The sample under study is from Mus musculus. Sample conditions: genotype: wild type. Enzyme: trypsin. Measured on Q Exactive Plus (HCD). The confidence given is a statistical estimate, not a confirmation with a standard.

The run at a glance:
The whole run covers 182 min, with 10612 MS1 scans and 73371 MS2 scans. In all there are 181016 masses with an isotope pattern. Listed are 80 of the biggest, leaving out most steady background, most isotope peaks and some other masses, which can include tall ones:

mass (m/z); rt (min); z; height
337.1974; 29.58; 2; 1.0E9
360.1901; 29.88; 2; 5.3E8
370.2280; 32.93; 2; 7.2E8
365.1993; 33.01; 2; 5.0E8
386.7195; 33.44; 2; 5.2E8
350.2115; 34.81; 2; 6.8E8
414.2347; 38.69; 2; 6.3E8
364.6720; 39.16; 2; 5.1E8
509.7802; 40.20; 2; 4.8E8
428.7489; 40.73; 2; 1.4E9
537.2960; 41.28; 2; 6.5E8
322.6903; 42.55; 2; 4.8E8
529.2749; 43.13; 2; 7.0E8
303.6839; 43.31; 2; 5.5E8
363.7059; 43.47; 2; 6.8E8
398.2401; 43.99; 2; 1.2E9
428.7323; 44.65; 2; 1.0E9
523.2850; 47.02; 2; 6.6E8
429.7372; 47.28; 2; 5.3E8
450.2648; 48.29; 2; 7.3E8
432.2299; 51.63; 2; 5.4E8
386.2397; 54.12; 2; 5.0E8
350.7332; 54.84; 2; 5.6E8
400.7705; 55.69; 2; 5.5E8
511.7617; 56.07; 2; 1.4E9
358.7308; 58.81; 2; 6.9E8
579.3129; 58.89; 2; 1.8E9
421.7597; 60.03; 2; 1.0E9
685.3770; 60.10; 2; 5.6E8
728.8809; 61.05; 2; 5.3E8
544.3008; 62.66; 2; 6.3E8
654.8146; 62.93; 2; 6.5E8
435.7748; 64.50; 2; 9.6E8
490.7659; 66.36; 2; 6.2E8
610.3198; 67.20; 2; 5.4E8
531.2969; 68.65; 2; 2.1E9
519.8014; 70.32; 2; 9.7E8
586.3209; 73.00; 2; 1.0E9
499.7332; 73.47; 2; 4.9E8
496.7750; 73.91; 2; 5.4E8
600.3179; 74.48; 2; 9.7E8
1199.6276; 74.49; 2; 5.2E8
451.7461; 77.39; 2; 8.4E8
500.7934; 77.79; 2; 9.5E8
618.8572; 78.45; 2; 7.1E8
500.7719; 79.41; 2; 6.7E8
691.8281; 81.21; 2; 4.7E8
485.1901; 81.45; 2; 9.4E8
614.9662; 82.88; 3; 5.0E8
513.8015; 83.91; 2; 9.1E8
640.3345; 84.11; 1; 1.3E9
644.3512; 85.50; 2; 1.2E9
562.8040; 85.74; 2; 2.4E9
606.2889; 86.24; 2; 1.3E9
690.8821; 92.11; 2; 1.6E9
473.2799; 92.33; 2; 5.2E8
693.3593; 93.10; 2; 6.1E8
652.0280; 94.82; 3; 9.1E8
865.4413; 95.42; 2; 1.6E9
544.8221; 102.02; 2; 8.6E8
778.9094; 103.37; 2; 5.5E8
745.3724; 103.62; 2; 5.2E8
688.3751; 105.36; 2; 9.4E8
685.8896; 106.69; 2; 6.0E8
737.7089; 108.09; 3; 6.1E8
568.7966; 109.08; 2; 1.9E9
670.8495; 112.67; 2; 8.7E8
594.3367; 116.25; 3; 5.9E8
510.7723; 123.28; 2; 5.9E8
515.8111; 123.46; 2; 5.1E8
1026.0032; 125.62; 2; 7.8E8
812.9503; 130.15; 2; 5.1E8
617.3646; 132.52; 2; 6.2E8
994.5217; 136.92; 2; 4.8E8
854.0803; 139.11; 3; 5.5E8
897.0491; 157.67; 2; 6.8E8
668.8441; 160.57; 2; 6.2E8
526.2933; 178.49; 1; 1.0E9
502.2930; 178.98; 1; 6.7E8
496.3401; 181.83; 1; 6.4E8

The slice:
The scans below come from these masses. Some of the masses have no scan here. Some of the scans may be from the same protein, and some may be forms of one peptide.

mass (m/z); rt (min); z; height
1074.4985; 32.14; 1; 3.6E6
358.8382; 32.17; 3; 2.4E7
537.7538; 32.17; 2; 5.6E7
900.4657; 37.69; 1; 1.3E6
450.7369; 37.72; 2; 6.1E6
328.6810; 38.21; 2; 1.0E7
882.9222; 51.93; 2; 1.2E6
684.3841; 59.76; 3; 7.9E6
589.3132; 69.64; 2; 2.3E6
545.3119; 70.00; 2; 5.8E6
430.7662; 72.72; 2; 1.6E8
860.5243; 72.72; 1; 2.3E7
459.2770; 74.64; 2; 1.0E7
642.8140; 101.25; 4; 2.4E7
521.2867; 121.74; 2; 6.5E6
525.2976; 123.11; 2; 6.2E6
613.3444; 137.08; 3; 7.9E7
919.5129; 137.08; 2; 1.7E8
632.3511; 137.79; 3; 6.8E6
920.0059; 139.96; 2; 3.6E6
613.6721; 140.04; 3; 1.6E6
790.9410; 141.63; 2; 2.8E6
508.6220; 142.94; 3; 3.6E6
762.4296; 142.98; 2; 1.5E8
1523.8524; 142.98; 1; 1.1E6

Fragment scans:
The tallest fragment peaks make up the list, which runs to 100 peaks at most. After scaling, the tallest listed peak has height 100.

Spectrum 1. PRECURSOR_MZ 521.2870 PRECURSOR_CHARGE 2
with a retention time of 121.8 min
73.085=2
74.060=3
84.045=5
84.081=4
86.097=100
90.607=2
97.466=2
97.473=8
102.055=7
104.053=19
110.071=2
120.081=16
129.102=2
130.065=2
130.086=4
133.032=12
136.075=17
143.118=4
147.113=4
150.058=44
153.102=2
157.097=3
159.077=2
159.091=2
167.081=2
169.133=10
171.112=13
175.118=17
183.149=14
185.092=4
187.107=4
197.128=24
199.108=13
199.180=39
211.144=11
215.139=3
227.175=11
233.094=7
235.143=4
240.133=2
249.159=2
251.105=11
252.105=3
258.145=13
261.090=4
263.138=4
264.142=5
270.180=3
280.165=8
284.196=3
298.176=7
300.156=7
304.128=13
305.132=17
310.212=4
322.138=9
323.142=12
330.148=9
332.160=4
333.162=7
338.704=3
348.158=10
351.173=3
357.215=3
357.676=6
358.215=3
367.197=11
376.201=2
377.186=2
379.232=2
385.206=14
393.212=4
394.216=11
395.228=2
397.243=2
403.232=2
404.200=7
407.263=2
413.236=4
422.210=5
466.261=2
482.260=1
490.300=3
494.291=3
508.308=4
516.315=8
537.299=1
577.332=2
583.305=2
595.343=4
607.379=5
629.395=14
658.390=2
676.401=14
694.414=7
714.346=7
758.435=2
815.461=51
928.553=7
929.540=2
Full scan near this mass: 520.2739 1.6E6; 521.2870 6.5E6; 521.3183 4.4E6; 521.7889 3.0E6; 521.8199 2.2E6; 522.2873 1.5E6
Labelled peaks:
y1 +M 150.058
y2 +T 251.105
y3 +P 348.158
b2 +VP 197.128
b3 +L 310.212
b4 +P 407.263
b5 +S 494.291
b6 +L 607.379
b7 +S 694.414
y2-H2O 233.094
y3-H2O 330.148
y7-H2O 714.346
b7-H2O 676.401
a2 169.133
int. LPS-H2O 280.165
int. LPS 298.176
int. PSLS 385.206
int. PLPS 395.228
int. PSLSP 482.260
int. PLPSL 508.308
int. PSLSPT 583.305
int. PLPSLS 595.343
imm. T 74.060
imm. L/I 86.097
imm. M 104.053
Candidates, best first:
- VPLPSLSPTM (almost certain, 99%)
Source protein: Dihydrolipoyllysine-residue acetyltransferase component of pyruvate dehydrogenase complex, mitochondrial (Dlat, Q8BMF4)

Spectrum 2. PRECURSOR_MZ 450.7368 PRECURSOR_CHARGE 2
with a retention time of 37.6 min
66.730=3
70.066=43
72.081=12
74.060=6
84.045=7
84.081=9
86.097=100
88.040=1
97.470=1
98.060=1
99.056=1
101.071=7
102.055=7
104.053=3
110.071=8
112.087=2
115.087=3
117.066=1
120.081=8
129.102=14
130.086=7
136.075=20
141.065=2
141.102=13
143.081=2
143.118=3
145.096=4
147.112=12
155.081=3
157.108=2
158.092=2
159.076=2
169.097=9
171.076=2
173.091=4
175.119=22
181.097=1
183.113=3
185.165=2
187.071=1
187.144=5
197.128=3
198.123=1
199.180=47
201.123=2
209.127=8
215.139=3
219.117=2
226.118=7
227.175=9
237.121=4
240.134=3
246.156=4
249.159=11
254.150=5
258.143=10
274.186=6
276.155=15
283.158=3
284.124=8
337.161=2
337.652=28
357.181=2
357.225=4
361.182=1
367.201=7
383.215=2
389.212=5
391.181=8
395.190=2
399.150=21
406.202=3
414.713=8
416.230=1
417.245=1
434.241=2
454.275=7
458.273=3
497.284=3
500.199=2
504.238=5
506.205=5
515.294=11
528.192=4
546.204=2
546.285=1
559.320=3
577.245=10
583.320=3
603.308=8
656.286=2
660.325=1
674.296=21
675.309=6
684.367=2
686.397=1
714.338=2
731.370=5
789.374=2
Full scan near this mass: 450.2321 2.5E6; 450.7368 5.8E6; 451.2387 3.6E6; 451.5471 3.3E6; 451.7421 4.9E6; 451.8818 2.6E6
Labelled peaks:
y1 +K 147.112
y2 +E 276.155
y3 +N(deam) 391.181
y4 +D 506.205
y5 +A 577.245
y6 +P 674.296
y6++ 337.652
b2 +LI 227.175
y1-H2O 129.102
y1-NH3 130.086
y2-H2O 258.143
y6-H2O 656.286
a2 199.180
int. PA-CO 141.102
int. AD-CO 159.076
int. PA 169.097
int. AD 187.071
int. PAD 284.124
int. PADN(deam) 399.150
int. PADN(deam)E 528.192
imm. P 70.066
imm. E-H2O 84.045
imm. K-NH3 84.081
imm. L/I 86.097
imm. D 88.040
imm. E 102.055
Candidates, best first:
- LIPADN(deam)EK (almost certain, 99%)
Source protein: Dihydrolipoyllysine-residue acetyltransferase component of pyruvate dehydrogenase complex, mitochondrial (Dlat, Q8BMF4)

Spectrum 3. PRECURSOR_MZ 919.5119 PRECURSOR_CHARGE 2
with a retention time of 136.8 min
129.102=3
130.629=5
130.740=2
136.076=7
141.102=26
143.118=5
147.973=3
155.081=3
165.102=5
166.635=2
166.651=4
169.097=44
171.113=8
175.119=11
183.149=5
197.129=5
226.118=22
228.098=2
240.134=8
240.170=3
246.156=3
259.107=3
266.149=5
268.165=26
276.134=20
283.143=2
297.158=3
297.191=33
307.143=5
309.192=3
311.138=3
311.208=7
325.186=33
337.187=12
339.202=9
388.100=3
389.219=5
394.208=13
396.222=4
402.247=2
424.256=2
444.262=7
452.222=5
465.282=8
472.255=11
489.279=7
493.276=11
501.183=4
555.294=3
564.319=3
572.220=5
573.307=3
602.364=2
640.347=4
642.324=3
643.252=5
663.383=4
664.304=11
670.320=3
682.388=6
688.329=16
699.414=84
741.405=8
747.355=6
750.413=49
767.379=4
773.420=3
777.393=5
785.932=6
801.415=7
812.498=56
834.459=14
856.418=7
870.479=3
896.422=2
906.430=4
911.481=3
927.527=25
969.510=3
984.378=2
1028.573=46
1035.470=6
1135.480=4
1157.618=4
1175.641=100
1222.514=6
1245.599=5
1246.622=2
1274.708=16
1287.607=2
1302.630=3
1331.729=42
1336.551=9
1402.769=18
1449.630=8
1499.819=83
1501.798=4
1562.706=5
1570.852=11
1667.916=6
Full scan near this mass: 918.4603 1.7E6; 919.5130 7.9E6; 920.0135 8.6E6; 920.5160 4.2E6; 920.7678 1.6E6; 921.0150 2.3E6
Labelled peaks:
y1 +R 175.119
y3 +NI 402.247
y4 +S 489.279
y5 +I 602.364
y6 +P 699.414
y7 +I 812.498
y8 +D 927.527
y9 +T 1028.573
y10 +F 1175.641
y11 +V 1274.708
y12 +G 1331.729
y13 +A 1402.769
y14 +P 1499.819
y14++ 750.413
y15 +A 1570.852
y15++ 785.932
y16 +P 1667.916
y16++ 834.459
b2 +VA 171.113
b3 +P 268.165
b4 +A 339.202
b7 +PAG 564.319
b8 +V 663.383
y4-NH3 472.255
y6-NH3 682.388
y14-H2O++ 741.405
a2 143.118
a3 240.170
a4 311.208
int. AP-CO 141.102
int. AP 169.097
int. PAG 226.118
int. APA 240.134
int. PAP 266.149
int. APAG 297.158
int. PAGV 325.186
int. APAP 337.187
int. PAPAG 394.208
int. PAPAGV 493.276
int. PAGVFT 573.307
Candidates, best first:
- VAPAPAGVFTDIPISNIR (almost certain, 99%)
Source protein: Dihydrolipoyllysine-residue acetyltransferase component of pyruvate dehydrogenase complex, mitochondrial (Dlat, Q8BMF4)

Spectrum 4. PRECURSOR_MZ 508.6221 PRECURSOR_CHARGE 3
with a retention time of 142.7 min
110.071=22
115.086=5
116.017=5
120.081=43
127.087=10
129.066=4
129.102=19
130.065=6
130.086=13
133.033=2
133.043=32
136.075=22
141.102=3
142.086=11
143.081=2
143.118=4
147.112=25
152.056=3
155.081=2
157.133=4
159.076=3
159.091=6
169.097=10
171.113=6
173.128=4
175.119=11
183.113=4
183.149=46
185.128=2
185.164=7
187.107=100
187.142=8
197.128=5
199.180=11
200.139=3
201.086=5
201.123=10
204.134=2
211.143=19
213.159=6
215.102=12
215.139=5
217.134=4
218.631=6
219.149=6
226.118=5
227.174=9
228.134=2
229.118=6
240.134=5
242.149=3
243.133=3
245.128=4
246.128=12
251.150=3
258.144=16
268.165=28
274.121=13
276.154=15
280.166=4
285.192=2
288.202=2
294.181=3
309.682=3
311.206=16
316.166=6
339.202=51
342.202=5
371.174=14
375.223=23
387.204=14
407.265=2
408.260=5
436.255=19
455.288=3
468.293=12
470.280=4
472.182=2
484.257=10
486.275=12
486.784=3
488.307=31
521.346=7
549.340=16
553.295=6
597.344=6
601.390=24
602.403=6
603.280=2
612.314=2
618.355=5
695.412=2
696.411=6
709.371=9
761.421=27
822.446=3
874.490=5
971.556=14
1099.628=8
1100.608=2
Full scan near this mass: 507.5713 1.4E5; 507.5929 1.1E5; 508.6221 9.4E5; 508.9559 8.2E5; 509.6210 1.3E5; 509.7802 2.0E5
Labelled peaks:
y1 +K 147.112
y2 +E 276.154
y3 +V 375.223
y4 +I 488.307
y5 +I 601.390
y6 +C(cam) 761.421
y8 +PL 971.556
y13+++ 470.280
b2 +DV 215.102
b6 553.295
y1-H2O 129.102
y1-NH3 130.086
y2-H2O 258.144
a2 187.107
int. GAP 226.118
int. LGA 242.149
int. PLG 268.165
int. PLGA 339.202
int. IVE 342.202
int. PLC(cam) 371.174
int. LC(cam)I 387.204
int. PLGAP 436.255
int. IIVE 455.288
int. PLC(cam)I 484.257
int. C(cam)IIV 486.275
int. PLGAPL 549.340
int. PLC(cam)II 597.344
int. PLC(cam)IIV 696.411
imm. C(cam) 133.043
Candidates, best first:
- DVPLGAPLC(cam)IIVEK (almost certain, 99%)
Source protein: Dihydrolipoyllysine-residue acetyltransferase component of pyruvate dehydrogenase complex, mitochondrial (Dlat, Q8BMF4)

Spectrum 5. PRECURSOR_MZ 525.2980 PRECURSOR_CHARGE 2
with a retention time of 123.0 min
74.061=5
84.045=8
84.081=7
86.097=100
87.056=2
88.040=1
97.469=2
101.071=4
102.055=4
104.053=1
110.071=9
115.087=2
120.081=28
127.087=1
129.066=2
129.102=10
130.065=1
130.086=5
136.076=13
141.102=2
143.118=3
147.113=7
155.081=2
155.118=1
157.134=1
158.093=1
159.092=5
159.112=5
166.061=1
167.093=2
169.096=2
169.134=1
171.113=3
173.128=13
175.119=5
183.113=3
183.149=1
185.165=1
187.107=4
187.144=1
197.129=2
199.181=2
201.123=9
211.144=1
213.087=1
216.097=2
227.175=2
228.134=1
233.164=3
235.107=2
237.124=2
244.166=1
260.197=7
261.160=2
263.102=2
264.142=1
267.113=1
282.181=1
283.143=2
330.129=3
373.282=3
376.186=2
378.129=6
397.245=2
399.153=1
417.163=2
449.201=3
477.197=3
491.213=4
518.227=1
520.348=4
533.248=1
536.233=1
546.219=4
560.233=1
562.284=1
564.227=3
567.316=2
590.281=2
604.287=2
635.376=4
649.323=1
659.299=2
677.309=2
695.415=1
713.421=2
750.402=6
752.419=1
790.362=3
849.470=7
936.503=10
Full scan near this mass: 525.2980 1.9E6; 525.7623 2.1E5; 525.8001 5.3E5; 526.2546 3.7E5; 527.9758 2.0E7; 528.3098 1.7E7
Labelled peaks:
y1 +K 147.113
y2 +I 260.197
y3 +I 373.282
y4 +F 520.348
y5 +D 635.376
y6 +N(deam) 750.402
y7 +V 849.470
y8 +S 936.503
b2 +IS 201.123
b6 677.309
y1-H2O 129.102
y1-NH3 130.086
b2-H2O 183.113
b3-H2O 282.181
b6-H2O 659.299
a2 173.128
a6 649.323
int. SV-CO 159.112
int. SV-H2O 169.096
int. SV 187.107
int. II-CO 199.181
int. II 227.175
int. FI-CO 233.164
int. DF-CO 235.107
int. FI 261.160
int. DF 263.102
int. VN(deam)D 330.129
int. DFI 376.186
int. N(deam)DF 378.129
int. SVN(deam)D 417.163
int. VN(deam)DF 477.197
int. N(deam)DFI 491.213
imm. K-NH3 84.081
imm. L/I 86.097
imm. D 88.040
imm. F 120.081
Candidates, best first:
- ISVN(deam)DFIIK (almost certain, 99%)
Source protein: Dihydrolipoyllysine-residue acetyltransferase component of pyruvate dehydrogenase complex, mitochondrial (Dlat, Q8BMF4)

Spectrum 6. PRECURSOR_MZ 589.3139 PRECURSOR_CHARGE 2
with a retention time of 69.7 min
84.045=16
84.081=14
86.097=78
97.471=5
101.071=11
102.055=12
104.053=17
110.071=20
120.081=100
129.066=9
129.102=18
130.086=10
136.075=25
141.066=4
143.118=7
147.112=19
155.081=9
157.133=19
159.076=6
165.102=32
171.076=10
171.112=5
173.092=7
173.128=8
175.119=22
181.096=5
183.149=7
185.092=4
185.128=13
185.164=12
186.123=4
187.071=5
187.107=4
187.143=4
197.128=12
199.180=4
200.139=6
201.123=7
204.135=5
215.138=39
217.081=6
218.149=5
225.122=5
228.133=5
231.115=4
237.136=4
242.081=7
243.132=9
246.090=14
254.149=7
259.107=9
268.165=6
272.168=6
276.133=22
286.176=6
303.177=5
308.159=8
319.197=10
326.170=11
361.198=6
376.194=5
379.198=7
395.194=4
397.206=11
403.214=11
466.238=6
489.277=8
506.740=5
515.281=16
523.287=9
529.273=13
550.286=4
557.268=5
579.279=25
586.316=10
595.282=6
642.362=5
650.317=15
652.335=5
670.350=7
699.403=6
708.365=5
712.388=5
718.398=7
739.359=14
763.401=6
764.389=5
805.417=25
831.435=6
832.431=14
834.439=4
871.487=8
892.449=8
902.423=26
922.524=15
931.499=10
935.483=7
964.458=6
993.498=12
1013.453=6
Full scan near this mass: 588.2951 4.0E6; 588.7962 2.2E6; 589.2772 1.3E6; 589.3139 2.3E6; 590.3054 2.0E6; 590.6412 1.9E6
Labelled peaks:
y1 +R 175.119
y2 +Q 303.177
y3 +Y 466.238
y4 +E 595.282
y5 +I 708.365
y6 +P 805.417
y6++ 403.214
y7 +S 892.449
y8 +T 993.498
b2 +AL 185.128
b3 +T 286.176
b7 712.388
b3-H2O 268.165
a2 157.133
imm. E-H2O 84.045
imm. L/I 86.097
imm. Q 101.071
imm. E 102.055
imm. Y 136.075
Candidates, best first:
- ALTSPIEYQR (almost certain, 98%)
Source protein: Triple functional domain protein (Trio, Q0KL02)

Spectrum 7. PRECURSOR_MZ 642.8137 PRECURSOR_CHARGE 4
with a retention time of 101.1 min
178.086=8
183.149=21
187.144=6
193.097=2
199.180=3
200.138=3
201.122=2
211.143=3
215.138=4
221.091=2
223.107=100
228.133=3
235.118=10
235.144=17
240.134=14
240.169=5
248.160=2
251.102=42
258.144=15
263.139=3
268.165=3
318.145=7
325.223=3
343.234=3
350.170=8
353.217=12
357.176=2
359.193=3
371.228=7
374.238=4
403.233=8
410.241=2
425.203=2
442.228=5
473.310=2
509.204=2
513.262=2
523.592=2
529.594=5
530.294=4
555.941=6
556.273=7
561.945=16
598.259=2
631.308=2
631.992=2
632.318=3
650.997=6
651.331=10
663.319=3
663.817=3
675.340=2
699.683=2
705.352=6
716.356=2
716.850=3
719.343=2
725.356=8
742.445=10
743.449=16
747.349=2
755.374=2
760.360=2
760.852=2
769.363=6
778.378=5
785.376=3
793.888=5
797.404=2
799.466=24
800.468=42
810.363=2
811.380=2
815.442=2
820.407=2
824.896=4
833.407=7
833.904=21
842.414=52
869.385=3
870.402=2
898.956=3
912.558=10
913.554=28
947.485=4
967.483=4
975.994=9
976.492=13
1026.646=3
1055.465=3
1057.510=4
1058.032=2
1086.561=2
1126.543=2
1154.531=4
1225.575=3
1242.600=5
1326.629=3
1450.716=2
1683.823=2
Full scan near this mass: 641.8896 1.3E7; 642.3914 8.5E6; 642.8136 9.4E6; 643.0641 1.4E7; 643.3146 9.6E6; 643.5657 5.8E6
Labelled peaks: no assignments
Candidates, best first: unassigned

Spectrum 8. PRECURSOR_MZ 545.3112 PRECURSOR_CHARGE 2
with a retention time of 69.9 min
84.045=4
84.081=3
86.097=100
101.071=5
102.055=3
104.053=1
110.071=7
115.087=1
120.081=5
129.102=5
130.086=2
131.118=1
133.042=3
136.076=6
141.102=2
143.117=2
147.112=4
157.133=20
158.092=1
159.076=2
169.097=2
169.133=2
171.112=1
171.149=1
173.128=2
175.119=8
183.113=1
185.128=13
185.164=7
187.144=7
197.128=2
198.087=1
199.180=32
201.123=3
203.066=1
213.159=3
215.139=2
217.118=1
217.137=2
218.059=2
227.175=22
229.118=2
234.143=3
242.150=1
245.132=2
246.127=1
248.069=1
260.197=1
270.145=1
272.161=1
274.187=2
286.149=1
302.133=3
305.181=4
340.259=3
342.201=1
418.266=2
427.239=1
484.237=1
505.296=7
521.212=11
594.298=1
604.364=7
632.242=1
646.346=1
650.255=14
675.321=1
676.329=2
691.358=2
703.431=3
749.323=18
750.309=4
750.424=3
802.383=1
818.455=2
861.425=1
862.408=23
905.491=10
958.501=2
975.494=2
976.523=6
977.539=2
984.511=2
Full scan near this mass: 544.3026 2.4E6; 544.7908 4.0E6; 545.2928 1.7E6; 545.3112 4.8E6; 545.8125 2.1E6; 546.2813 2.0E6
Labelled peaks:
y1 +K 147.112
y2 +S 234.143
y3 +A 305.181
y4 +L 418.266
y5 +S 505.296
y6 +V 604.364
y7 +V 703.431
y8 +D 818.455
y9 +S 905.491
y10 +A 976.523
b2 +IA 185.128
b3 +S 272.161
y1-H2O 129.102
y1-NH3 130.086
y2-NH3 217.118
a2 157.133
int. AS 159.076
int. SL-CO 173.128
int. SL-H2O 183.113
int. SL 201.123
int. SD 203.066
int. SDV 302.133
imm. K-NH3 84.081
imm. L/I 86.097
Candidates, best first:
- IASDVVSLASK (almost certain, 99%)
Source protein: Dihydrolipoyllysine-residue acetyltransferase component of pyruvate dehydrogenase complex, mitochondrial (Dlat, Q8BMF4)

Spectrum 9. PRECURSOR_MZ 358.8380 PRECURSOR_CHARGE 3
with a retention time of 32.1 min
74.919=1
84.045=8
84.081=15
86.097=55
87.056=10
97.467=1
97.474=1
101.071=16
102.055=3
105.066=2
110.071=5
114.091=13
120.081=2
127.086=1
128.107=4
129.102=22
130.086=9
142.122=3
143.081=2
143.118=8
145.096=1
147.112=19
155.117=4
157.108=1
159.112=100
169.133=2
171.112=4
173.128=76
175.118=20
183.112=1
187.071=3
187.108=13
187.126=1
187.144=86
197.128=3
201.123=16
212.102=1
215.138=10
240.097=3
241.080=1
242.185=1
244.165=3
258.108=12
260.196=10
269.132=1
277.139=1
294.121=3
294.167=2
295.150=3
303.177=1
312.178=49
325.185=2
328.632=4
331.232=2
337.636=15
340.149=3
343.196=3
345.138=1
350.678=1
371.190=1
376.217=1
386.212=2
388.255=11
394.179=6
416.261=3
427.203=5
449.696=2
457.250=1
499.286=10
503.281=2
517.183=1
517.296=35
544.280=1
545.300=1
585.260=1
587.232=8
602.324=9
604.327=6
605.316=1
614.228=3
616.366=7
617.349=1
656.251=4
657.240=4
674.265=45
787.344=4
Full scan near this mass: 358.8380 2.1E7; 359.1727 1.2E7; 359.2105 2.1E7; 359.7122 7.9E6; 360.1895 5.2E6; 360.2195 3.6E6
Labelled peaks:
y1 +R 175.118
y2 +H 312.178
y3 +D 427.203
y4 +C(cam) 587.232
y4++ 294.121
y5 +S 674.265
y5++ 337.636
y6 +L 787.344
y6++ 394.179
b2 +SV 187.108
y1-H2O 157.108
y2-H2O 294.167
y2-NH3 295.150
y5-H2O 656.251
y5-NH3 657.240
y5-H2O++ 328.632
a2 159.112
int. VT-CO 173.128
int. VT-H2O 183.112
int. TL-CO 187.144
int. TL-H2O 197.128
int. VT 201.123
int. TL 215.138
imm. L/I 86.097
imm. H 110.071
Candidates, best first:
- SVTLSC(cam)DHR (almost certain, 99%)
Source protein: Dihydrolipoyllysine-residue acetyltransferase component of pyruvate dehydrogenase complex, mitochondrial (Dlat, Q8BMF4)

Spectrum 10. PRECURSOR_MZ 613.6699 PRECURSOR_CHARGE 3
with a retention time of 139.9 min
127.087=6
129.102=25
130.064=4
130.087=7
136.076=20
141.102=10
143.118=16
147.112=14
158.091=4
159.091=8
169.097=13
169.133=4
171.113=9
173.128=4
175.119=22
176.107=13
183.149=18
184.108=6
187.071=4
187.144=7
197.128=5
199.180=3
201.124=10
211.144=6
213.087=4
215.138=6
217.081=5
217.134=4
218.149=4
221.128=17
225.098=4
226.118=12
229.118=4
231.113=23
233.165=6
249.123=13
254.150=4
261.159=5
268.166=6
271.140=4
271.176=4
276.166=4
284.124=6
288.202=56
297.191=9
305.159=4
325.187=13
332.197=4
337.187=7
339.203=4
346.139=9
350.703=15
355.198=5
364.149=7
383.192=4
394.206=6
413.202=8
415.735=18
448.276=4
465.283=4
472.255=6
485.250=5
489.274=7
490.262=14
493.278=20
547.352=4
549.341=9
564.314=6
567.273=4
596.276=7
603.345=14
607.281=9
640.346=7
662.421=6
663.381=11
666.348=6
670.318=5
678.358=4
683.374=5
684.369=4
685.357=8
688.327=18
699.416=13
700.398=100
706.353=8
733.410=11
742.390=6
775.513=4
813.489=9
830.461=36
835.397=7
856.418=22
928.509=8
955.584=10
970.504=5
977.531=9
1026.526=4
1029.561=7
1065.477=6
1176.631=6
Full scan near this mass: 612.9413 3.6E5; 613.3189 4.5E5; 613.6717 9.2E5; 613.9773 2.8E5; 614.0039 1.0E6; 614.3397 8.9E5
Relative to scan 3, the neutral mass is about 0.98 Da heavier. Shared peaks include that scan's b2, b3, b4, b7, b8 and y1. Moved by the same mass: that scan's y4 to 490.262, y5 to 603.345, y6 to 700.398, y7 to 813.489, y8 to 928.509.
Labelled peaks:
y1 +R 175.119
y2 +I 288.202
y4 +SN(deam) 490.262
y5 +I 603.345
y6 +P 700.398
y6++ 350.703
y7 +I 813.489
y8 +D 928.509
y9 +T 1029.561
y10 +F 1176.631
b2 +VA 171.113
b3 +P 268.166
b4 +A 339.203
b7 +PAG 564.314
b8 +V 663.381
b11 +FTD 1026.526
y1-NH3 158.091
y2-NH3 271.176
y4-H2O 472.255
y6-NH3 683.374
y14-NH3++ 742.390
a2 143.118
int. PAG 226.118
int. PAGV 325.187
int. APAP 337.187
int. FTD-H2O 346.139
int. FTD 364.149
int. PAPAG 394.206
int. PISN(deam) 413.202
int. PAPAGV 493.278
Candidates, best first:
- VAPAPAGVFTDIPISN(deam)IR (almost certain, 99%)
Source protein: Dihydrolipoyllysine-residue acetyltransferase component of pyruvate dehydrogenase complex, mitochondrial (Dlat, Q8BMF4)

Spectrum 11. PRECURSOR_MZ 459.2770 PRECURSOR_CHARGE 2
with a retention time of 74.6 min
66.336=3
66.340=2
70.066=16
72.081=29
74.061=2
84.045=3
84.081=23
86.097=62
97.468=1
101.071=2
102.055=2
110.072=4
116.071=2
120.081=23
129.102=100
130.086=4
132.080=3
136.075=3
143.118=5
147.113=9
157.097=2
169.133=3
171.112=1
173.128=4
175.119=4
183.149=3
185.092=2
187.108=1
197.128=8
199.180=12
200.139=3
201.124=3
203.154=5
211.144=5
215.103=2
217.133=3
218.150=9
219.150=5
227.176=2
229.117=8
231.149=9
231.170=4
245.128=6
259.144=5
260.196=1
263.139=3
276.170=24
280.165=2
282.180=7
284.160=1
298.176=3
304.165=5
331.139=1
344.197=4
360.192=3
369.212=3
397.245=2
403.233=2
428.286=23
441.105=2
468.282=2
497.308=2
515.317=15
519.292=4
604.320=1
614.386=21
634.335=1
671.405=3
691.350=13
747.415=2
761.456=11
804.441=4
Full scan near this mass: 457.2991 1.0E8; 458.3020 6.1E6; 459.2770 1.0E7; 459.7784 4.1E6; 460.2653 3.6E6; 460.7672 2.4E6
Labelled peaks:
y1 +K 147.113
y2 +A 218.150
y4 +PL 428.286
y5 +S 515.317
y6 +V 614.386
y7 +F 761.456
b1 +(cam)-V 157.097
b2 +F 304.165
b3 +V 403.233
y1-NH3 130.086
y2-H2O 200.139
y2-NH3 201.124
y5-H2O 497.308
a1 129.102
a2 276.170
int. PL-CO 183.149
int. SP 185.092
int. VS 187.108
int. PL 211.144
int. SPL-H2O 280.165
int. PLA 282.180
int. VSP 284.160
int. SPL 298.176
int. SPLA 369.212
int. VSPL 397.245
imm. P 70.066
imm. V 72.081
imm. K-NH3 84.081
imm. L/I 86.097
imm. F 120.081
Candidates, best first:
- (cam)-VFVSPLAK (highly likely, 90%)
Source protein: Dihydrolipoyllysine-residue acetyltransferase component of pyruvate dehydrogenase complex, mitochondrial (Dlat, Q8BMF4)

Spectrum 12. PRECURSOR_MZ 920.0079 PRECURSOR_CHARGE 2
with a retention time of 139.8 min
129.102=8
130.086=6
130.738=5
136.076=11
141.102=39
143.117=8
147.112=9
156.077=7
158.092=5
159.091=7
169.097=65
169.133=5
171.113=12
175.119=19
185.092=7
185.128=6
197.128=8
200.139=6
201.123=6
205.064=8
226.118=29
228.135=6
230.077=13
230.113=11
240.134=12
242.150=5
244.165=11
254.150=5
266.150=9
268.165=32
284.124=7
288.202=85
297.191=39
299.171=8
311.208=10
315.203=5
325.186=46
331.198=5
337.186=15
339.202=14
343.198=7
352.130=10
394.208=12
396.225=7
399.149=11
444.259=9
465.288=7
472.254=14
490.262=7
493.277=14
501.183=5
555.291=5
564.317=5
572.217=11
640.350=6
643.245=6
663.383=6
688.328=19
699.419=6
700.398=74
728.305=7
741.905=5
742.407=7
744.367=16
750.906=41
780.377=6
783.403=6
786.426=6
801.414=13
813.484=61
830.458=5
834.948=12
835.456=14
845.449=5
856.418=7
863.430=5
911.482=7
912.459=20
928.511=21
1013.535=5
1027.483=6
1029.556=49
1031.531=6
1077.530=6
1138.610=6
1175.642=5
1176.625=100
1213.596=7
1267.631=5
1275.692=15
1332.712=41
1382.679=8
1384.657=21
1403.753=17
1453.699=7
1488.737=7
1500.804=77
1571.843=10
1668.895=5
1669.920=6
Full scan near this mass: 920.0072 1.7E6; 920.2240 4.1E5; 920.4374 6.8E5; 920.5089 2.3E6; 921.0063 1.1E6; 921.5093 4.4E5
Same neutral mass as scan 10, in a different charge state and at about the same time. The peaks in common include that scan's y1, y2, y4, y6, y7, y8, y9 and y10.
Labelled peaks:
y1 +R 175.119
y2 +I 288.202
y4 +SN(deam) 490.262
y6 +PI 700.398
y7 +I 813.484
y8 +D 928.511
y9 +T 1029.556
y10 +F 1176.625
y11 +V 1275.692
y12 +G 1332.712
y13 +A 1403.753
y14 +P 1500.804
y14++ 750.906
y15 +A 1571.843
y15++ 786.426
y16 +P 1668.895
y16++ 834.948
b2 +VA 171.113
b3 +P 268.165
b4 +A 339.202
b7 +PAG 564.317
b8 +V 663.383
y1-NH3 158.092
y4-H2O 472.254
y14-H2O++ 741.905
a2 143.117
a4 311.208
int. AP-CO 141.102
int. AP 169.097
int. IS 201.123
int. PAG 226.118
int. AGV 228.135
int. APA 240.134
int. PAP 266.150
int. PAGV 325.186
int. APAP 337.186
int. PAPAG 394.208
int. PAPAGV 493.277
y14-H2O++ M+1 742.407
y16++ M+1 835.456
Candidates, best first:
- VAPAPAGVFTDIPISN(deam)IR (almost certain, 99%)
Source protein: Dihydrolipoyllysine-residue acetyltransferase component of pyruvate dehydrogenase complex, mitochondrial (Dlat, Q8BMF4)

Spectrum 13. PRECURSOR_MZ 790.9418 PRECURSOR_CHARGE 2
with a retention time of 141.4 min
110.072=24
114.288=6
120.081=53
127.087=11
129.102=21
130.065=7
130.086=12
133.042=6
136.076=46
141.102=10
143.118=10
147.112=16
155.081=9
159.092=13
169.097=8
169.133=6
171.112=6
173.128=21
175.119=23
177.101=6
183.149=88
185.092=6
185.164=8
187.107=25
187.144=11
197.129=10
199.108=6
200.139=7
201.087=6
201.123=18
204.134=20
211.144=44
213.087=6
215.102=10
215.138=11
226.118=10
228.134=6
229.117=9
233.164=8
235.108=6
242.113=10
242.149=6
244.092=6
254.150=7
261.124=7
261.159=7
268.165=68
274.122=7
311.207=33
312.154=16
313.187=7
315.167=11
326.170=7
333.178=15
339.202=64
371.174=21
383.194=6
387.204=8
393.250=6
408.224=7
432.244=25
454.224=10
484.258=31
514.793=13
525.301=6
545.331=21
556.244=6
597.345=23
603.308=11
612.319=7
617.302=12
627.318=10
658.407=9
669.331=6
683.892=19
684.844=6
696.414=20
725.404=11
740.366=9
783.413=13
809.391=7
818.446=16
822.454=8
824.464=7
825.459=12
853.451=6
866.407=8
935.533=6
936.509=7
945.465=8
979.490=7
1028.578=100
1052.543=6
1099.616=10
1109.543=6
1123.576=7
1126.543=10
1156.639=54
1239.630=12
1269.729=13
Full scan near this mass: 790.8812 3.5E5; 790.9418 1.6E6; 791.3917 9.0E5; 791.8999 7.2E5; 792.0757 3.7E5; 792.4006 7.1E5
Relative to scan 4, this peptide measures about 57.02 Da heavier. The peaks in common include scan 4's b2 and y1. Shifted by that mass: scan 4's y2 to 333.178, y3 to 432.244, y4 to 545.331, y5 to 658.407, y6 to 818.446.
Labelled peaks:
y1 +K 147.112
y2 +E(cam) 333.178
y3 +V 432.244
y4 +I 545.331
y5 +I 658.407
y6 +C(cam) 818.446
y8 +PL 1028.578
y8++ 514.793
y9 +A 1099.616
y10 +G 1156.639
y11 +L 1269.729
y12++ +P 683.892
b2 +DV 215.102
b3 +P 312.154
y1-H2O 129.102
y1-NH3 130.086
y2-H2O 315.167
a2 187.107
int. GAP 226.118
int. LGA 242.149
int. PLG 268.165
int. PLGA 339.202
int. PLC(cam) 371.174
int. LC(cam)I 387.204
int. PLC(cam)I 484.258
int. PLC(cam)II 597.345
int. PLC(cam)IIV 696.414
imm. C(cam) 133.042
Candidates, best first:
- DVPLGAPLC(cam)IIVE(cam)K (more likely than not, 65%)
- DVPLGAPLC(cam)IIVEK(cam) (less likely, 10%)
Too few site-determining ions to place the modification firmly.
Source protein: Dihydrolipoyllysine-residue acetyltransferase component of pyruvate dehydrogenase complex, mitochondrial (Dlat, Q8BMF4), if the peptide is right

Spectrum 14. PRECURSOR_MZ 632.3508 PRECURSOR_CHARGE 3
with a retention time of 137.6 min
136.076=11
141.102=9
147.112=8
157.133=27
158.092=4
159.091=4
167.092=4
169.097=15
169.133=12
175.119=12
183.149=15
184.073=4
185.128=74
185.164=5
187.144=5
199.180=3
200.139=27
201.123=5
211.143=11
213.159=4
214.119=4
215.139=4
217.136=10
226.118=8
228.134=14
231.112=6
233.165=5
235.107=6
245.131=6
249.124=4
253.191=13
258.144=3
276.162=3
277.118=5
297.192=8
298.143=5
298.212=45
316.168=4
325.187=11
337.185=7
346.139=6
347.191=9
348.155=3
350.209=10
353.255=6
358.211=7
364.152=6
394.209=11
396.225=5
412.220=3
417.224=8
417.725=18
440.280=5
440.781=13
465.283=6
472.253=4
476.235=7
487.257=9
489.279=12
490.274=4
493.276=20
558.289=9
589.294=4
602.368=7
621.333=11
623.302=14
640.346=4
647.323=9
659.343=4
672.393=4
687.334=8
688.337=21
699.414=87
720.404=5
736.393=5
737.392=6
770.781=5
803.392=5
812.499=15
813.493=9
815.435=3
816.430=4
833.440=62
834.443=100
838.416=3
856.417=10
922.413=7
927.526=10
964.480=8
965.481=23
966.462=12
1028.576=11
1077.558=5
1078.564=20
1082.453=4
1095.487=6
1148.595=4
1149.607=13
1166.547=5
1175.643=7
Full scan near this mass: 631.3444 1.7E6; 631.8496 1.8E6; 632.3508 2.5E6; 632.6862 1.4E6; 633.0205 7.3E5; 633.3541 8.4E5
Relative to scan 3, the neutral mass is about 57.02 Da heavier. The peaks in common include scan 3's y1, y4, y5, y6, y7, y8, y9 and y10. Shifted by that mass: that scan's b2 to 228.134, b3 to 325.187, b4 to 396.225, b7 to 621.333, b8 to 720.404.
Labelled peaks:
y1 +R 175.119
y4 +SNI 489.279
y5 +I 602.368
y6 +P 699.414
y6++ 350.209
y7 +I 812.499
y8 +D 927.526
y9 +T 1028.576
y10 +F 1175.643
b2 +(cam)-VA 228.134
b3 +P 325.187
b4 +A 396.225
b5 +P 493.276
b7 +AG 621.333
b8 +V 720.404
y1-NH3 158.092
y4-NH3 472.253
a2 200.139
a3 297.192
a5 465.283
int. PAG 226.118
int. APAP 337.185
int. FTD-H2O 346.139
int. FTD 364.152
int. PAPAG 394.209
int. PISN 412.220
Candidates, best first:
- (cam)-VAPAPAGVFTDIPISNIR (more likely than not, 75%)
Source protein: Dihydrolipoyllysine-residue acetyltransferase component of pyruvate dehydrogenase complex, mitochondrial (Dlat, Q8BMF4), if the peptide is right

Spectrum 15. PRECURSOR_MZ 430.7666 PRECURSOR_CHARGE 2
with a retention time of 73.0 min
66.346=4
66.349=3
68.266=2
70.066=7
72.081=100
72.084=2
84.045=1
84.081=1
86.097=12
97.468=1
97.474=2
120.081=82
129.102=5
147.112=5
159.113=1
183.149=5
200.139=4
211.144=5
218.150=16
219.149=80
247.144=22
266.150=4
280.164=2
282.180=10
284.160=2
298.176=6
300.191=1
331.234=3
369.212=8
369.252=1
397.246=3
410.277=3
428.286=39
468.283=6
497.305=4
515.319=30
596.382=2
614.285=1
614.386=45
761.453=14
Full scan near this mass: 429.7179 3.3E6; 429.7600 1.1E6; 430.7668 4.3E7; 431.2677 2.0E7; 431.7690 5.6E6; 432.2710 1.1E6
Against scan 11, this peptide measures about 57.02 Da lighter. Shared peaks include scan 11's y1, y2, y4, y5, y6 and y7. Moved by the same mass: scan 11's b2 to 247.144.
Labelled peaks:
y1 +K 147.112
y2 +A 218.150
y3 +L 331.234
y4 +P 428.286
y5 +S 515.319
y6 +V 614.386
y7 +F 761.453
b2 +VF 247.144
y1-H2O 129.102
y2-H2O 200.139
y4-H2O 410.277
y5-H2O 497.305
a2 219.149
int. PL-CO 183.149
int. PL 211.144
int. VSP-H2O 266.150
int. SPL-H2O 280.164
int. PLA 282.180
int. VSP 284.160
int. SPL 298.176
int. SPLA 369.212
int. VSPL 397.246
imm. P 70.066
imm. V 72.081
imm. K-NH3 84.081
imm. L/I 86.097
imm. F 120.081
Candidates, best first:
- VFVSPLAK (almost certain, 99%)
Source protein: Dihydrolipoyllysine-residue acetyltransferase component of pyruvate dehydrogenase complex, mitochondrial (Dlat, Q8BMF4)

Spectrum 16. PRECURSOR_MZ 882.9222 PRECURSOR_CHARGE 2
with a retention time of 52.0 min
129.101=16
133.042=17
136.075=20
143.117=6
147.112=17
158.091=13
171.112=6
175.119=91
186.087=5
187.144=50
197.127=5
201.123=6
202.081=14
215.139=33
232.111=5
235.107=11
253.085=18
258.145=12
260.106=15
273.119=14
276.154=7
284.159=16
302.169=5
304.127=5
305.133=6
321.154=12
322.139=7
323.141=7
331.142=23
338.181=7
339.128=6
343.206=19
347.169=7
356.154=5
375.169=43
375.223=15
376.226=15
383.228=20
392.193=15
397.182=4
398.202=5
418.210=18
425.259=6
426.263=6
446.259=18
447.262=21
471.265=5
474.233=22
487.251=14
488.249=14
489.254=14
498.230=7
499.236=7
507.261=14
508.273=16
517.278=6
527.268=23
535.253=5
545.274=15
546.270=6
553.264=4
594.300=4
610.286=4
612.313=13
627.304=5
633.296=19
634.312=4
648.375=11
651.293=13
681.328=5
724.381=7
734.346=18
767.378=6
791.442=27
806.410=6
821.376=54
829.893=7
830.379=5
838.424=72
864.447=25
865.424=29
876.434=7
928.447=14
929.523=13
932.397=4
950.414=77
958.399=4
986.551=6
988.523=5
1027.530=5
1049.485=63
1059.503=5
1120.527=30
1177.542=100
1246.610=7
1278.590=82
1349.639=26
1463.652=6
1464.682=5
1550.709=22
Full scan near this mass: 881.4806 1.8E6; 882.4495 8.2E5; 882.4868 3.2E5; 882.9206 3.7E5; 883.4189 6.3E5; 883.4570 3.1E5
Labelled peaks:
y1 +R 175.119
y3 +GD 347.169
y4 +A 418.210
y5 +Q 546.270
y6 +S 633.296
y7 +T 734.346
y8 +S 821.376
y9 +E 950.414
y10 +V 1049.485
y11 +A 1120.527
y12 +G 1177.542
y13 +T 1278.590
y14 +A 1349.639
y15 +N 1463.652
y16 +S 1550.709
b2 +TL 215.139
b3 +S 302.169
b5 +NA 487.251
y1-NH3 158.091
y2-NH3 273.119
y9-H2O 932.397
b2-H2O 197.127
b3-H2O 284.159
b4-H2O 398.202
b7-H2O 627.304
a2 187.144
int. AV-CO 143.117
int. AV 171.112
int. NA 186.087
int. LS 201.123
int. SN 202.081
Candidates, best first:
- TLSNATGAVESTSQAGDR (almost certain, 99%)
Source protein: Protein kinase C and casein kinase substrate in neurons protein 1 (Pacsin1, Q61644)

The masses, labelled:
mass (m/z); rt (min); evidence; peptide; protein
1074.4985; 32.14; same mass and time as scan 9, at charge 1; SVTLSC(cam)DHR; Dlat
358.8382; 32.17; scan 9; SVTLSC(cam)DHR; Dlat
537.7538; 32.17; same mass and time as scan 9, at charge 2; SVTLSC(cam)DHR; Dlat
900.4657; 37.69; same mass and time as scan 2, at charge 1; LIPADN(deam)EK; Dlat
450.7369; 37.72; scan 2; LIPADN(deam)EK; Dlat
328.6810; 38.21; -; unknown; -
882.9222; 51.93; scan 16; TLSNATGAVESTSQAGDR; Pacsin1
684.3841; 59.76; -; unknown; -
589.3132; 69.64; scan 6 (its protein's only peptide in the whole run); ALTSPIEYQR; Trio (rests on one peptide)
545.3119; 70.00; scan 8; IASDVVSLASK; Dlat
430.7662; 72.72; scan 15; VFVSPLAK; Dlat
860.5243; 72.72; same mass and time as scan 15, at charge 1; VFVSPLAK; Dlat
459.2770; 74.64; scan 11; (cam)-VFVSPLAK; Dlat
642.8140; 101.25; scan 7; unknown; -
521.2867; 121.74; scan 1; VPLPSLSPTM; Dlat
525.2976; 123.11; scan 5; ISVN(deam)DFIIK; Dlat
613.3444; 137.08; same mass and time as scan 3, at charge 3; VAPAPAGVFTDIPISNIR; Dlat
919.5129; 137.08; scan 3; VAPAPAGVFTDIPISNIR; Dlat
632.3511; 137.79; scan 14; (cam)-VAPAPAGVFTDIPISNIR (uncertain); Dlat, if the peptide is right
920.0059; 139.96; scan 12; VAPAPAGVFTDIPISN(deam)IR; Dlat
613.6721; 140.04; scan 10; VAPAPAGVFTDIPISN(deam)IR; Dlat
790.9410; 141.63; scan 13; DVPLGAPLC(cam)IIVE(cam)K (uncertain); Dlat, if the peptide is right
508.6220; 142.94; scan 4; DVPLGAPLC(cam)IIVEK; Dlat
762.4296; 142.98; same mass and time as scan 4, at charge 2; DVPLGAPLC(cam)IIVEK; Dlat
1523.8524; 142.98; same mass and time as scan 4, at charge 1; DVPLGAPLC(cam)IIVEK; Dlat

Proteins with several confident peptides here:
- Scans 1, 2, 3, 4, 5, 8, 9, 10, 11, 12 and 15: 8 peptides of Dihydrolipoyllysine-residue acetyltransferase component of pyruvate dehydrogenase complex, mitochondrial (Dlat, Q8BMF4). These scans cover residues 93-102, 282-295, 350-357, 407-424, 469-477, 532-542, 592-599 and 608-616 of its 642 residues. Scans 13 and 14 may belong here too.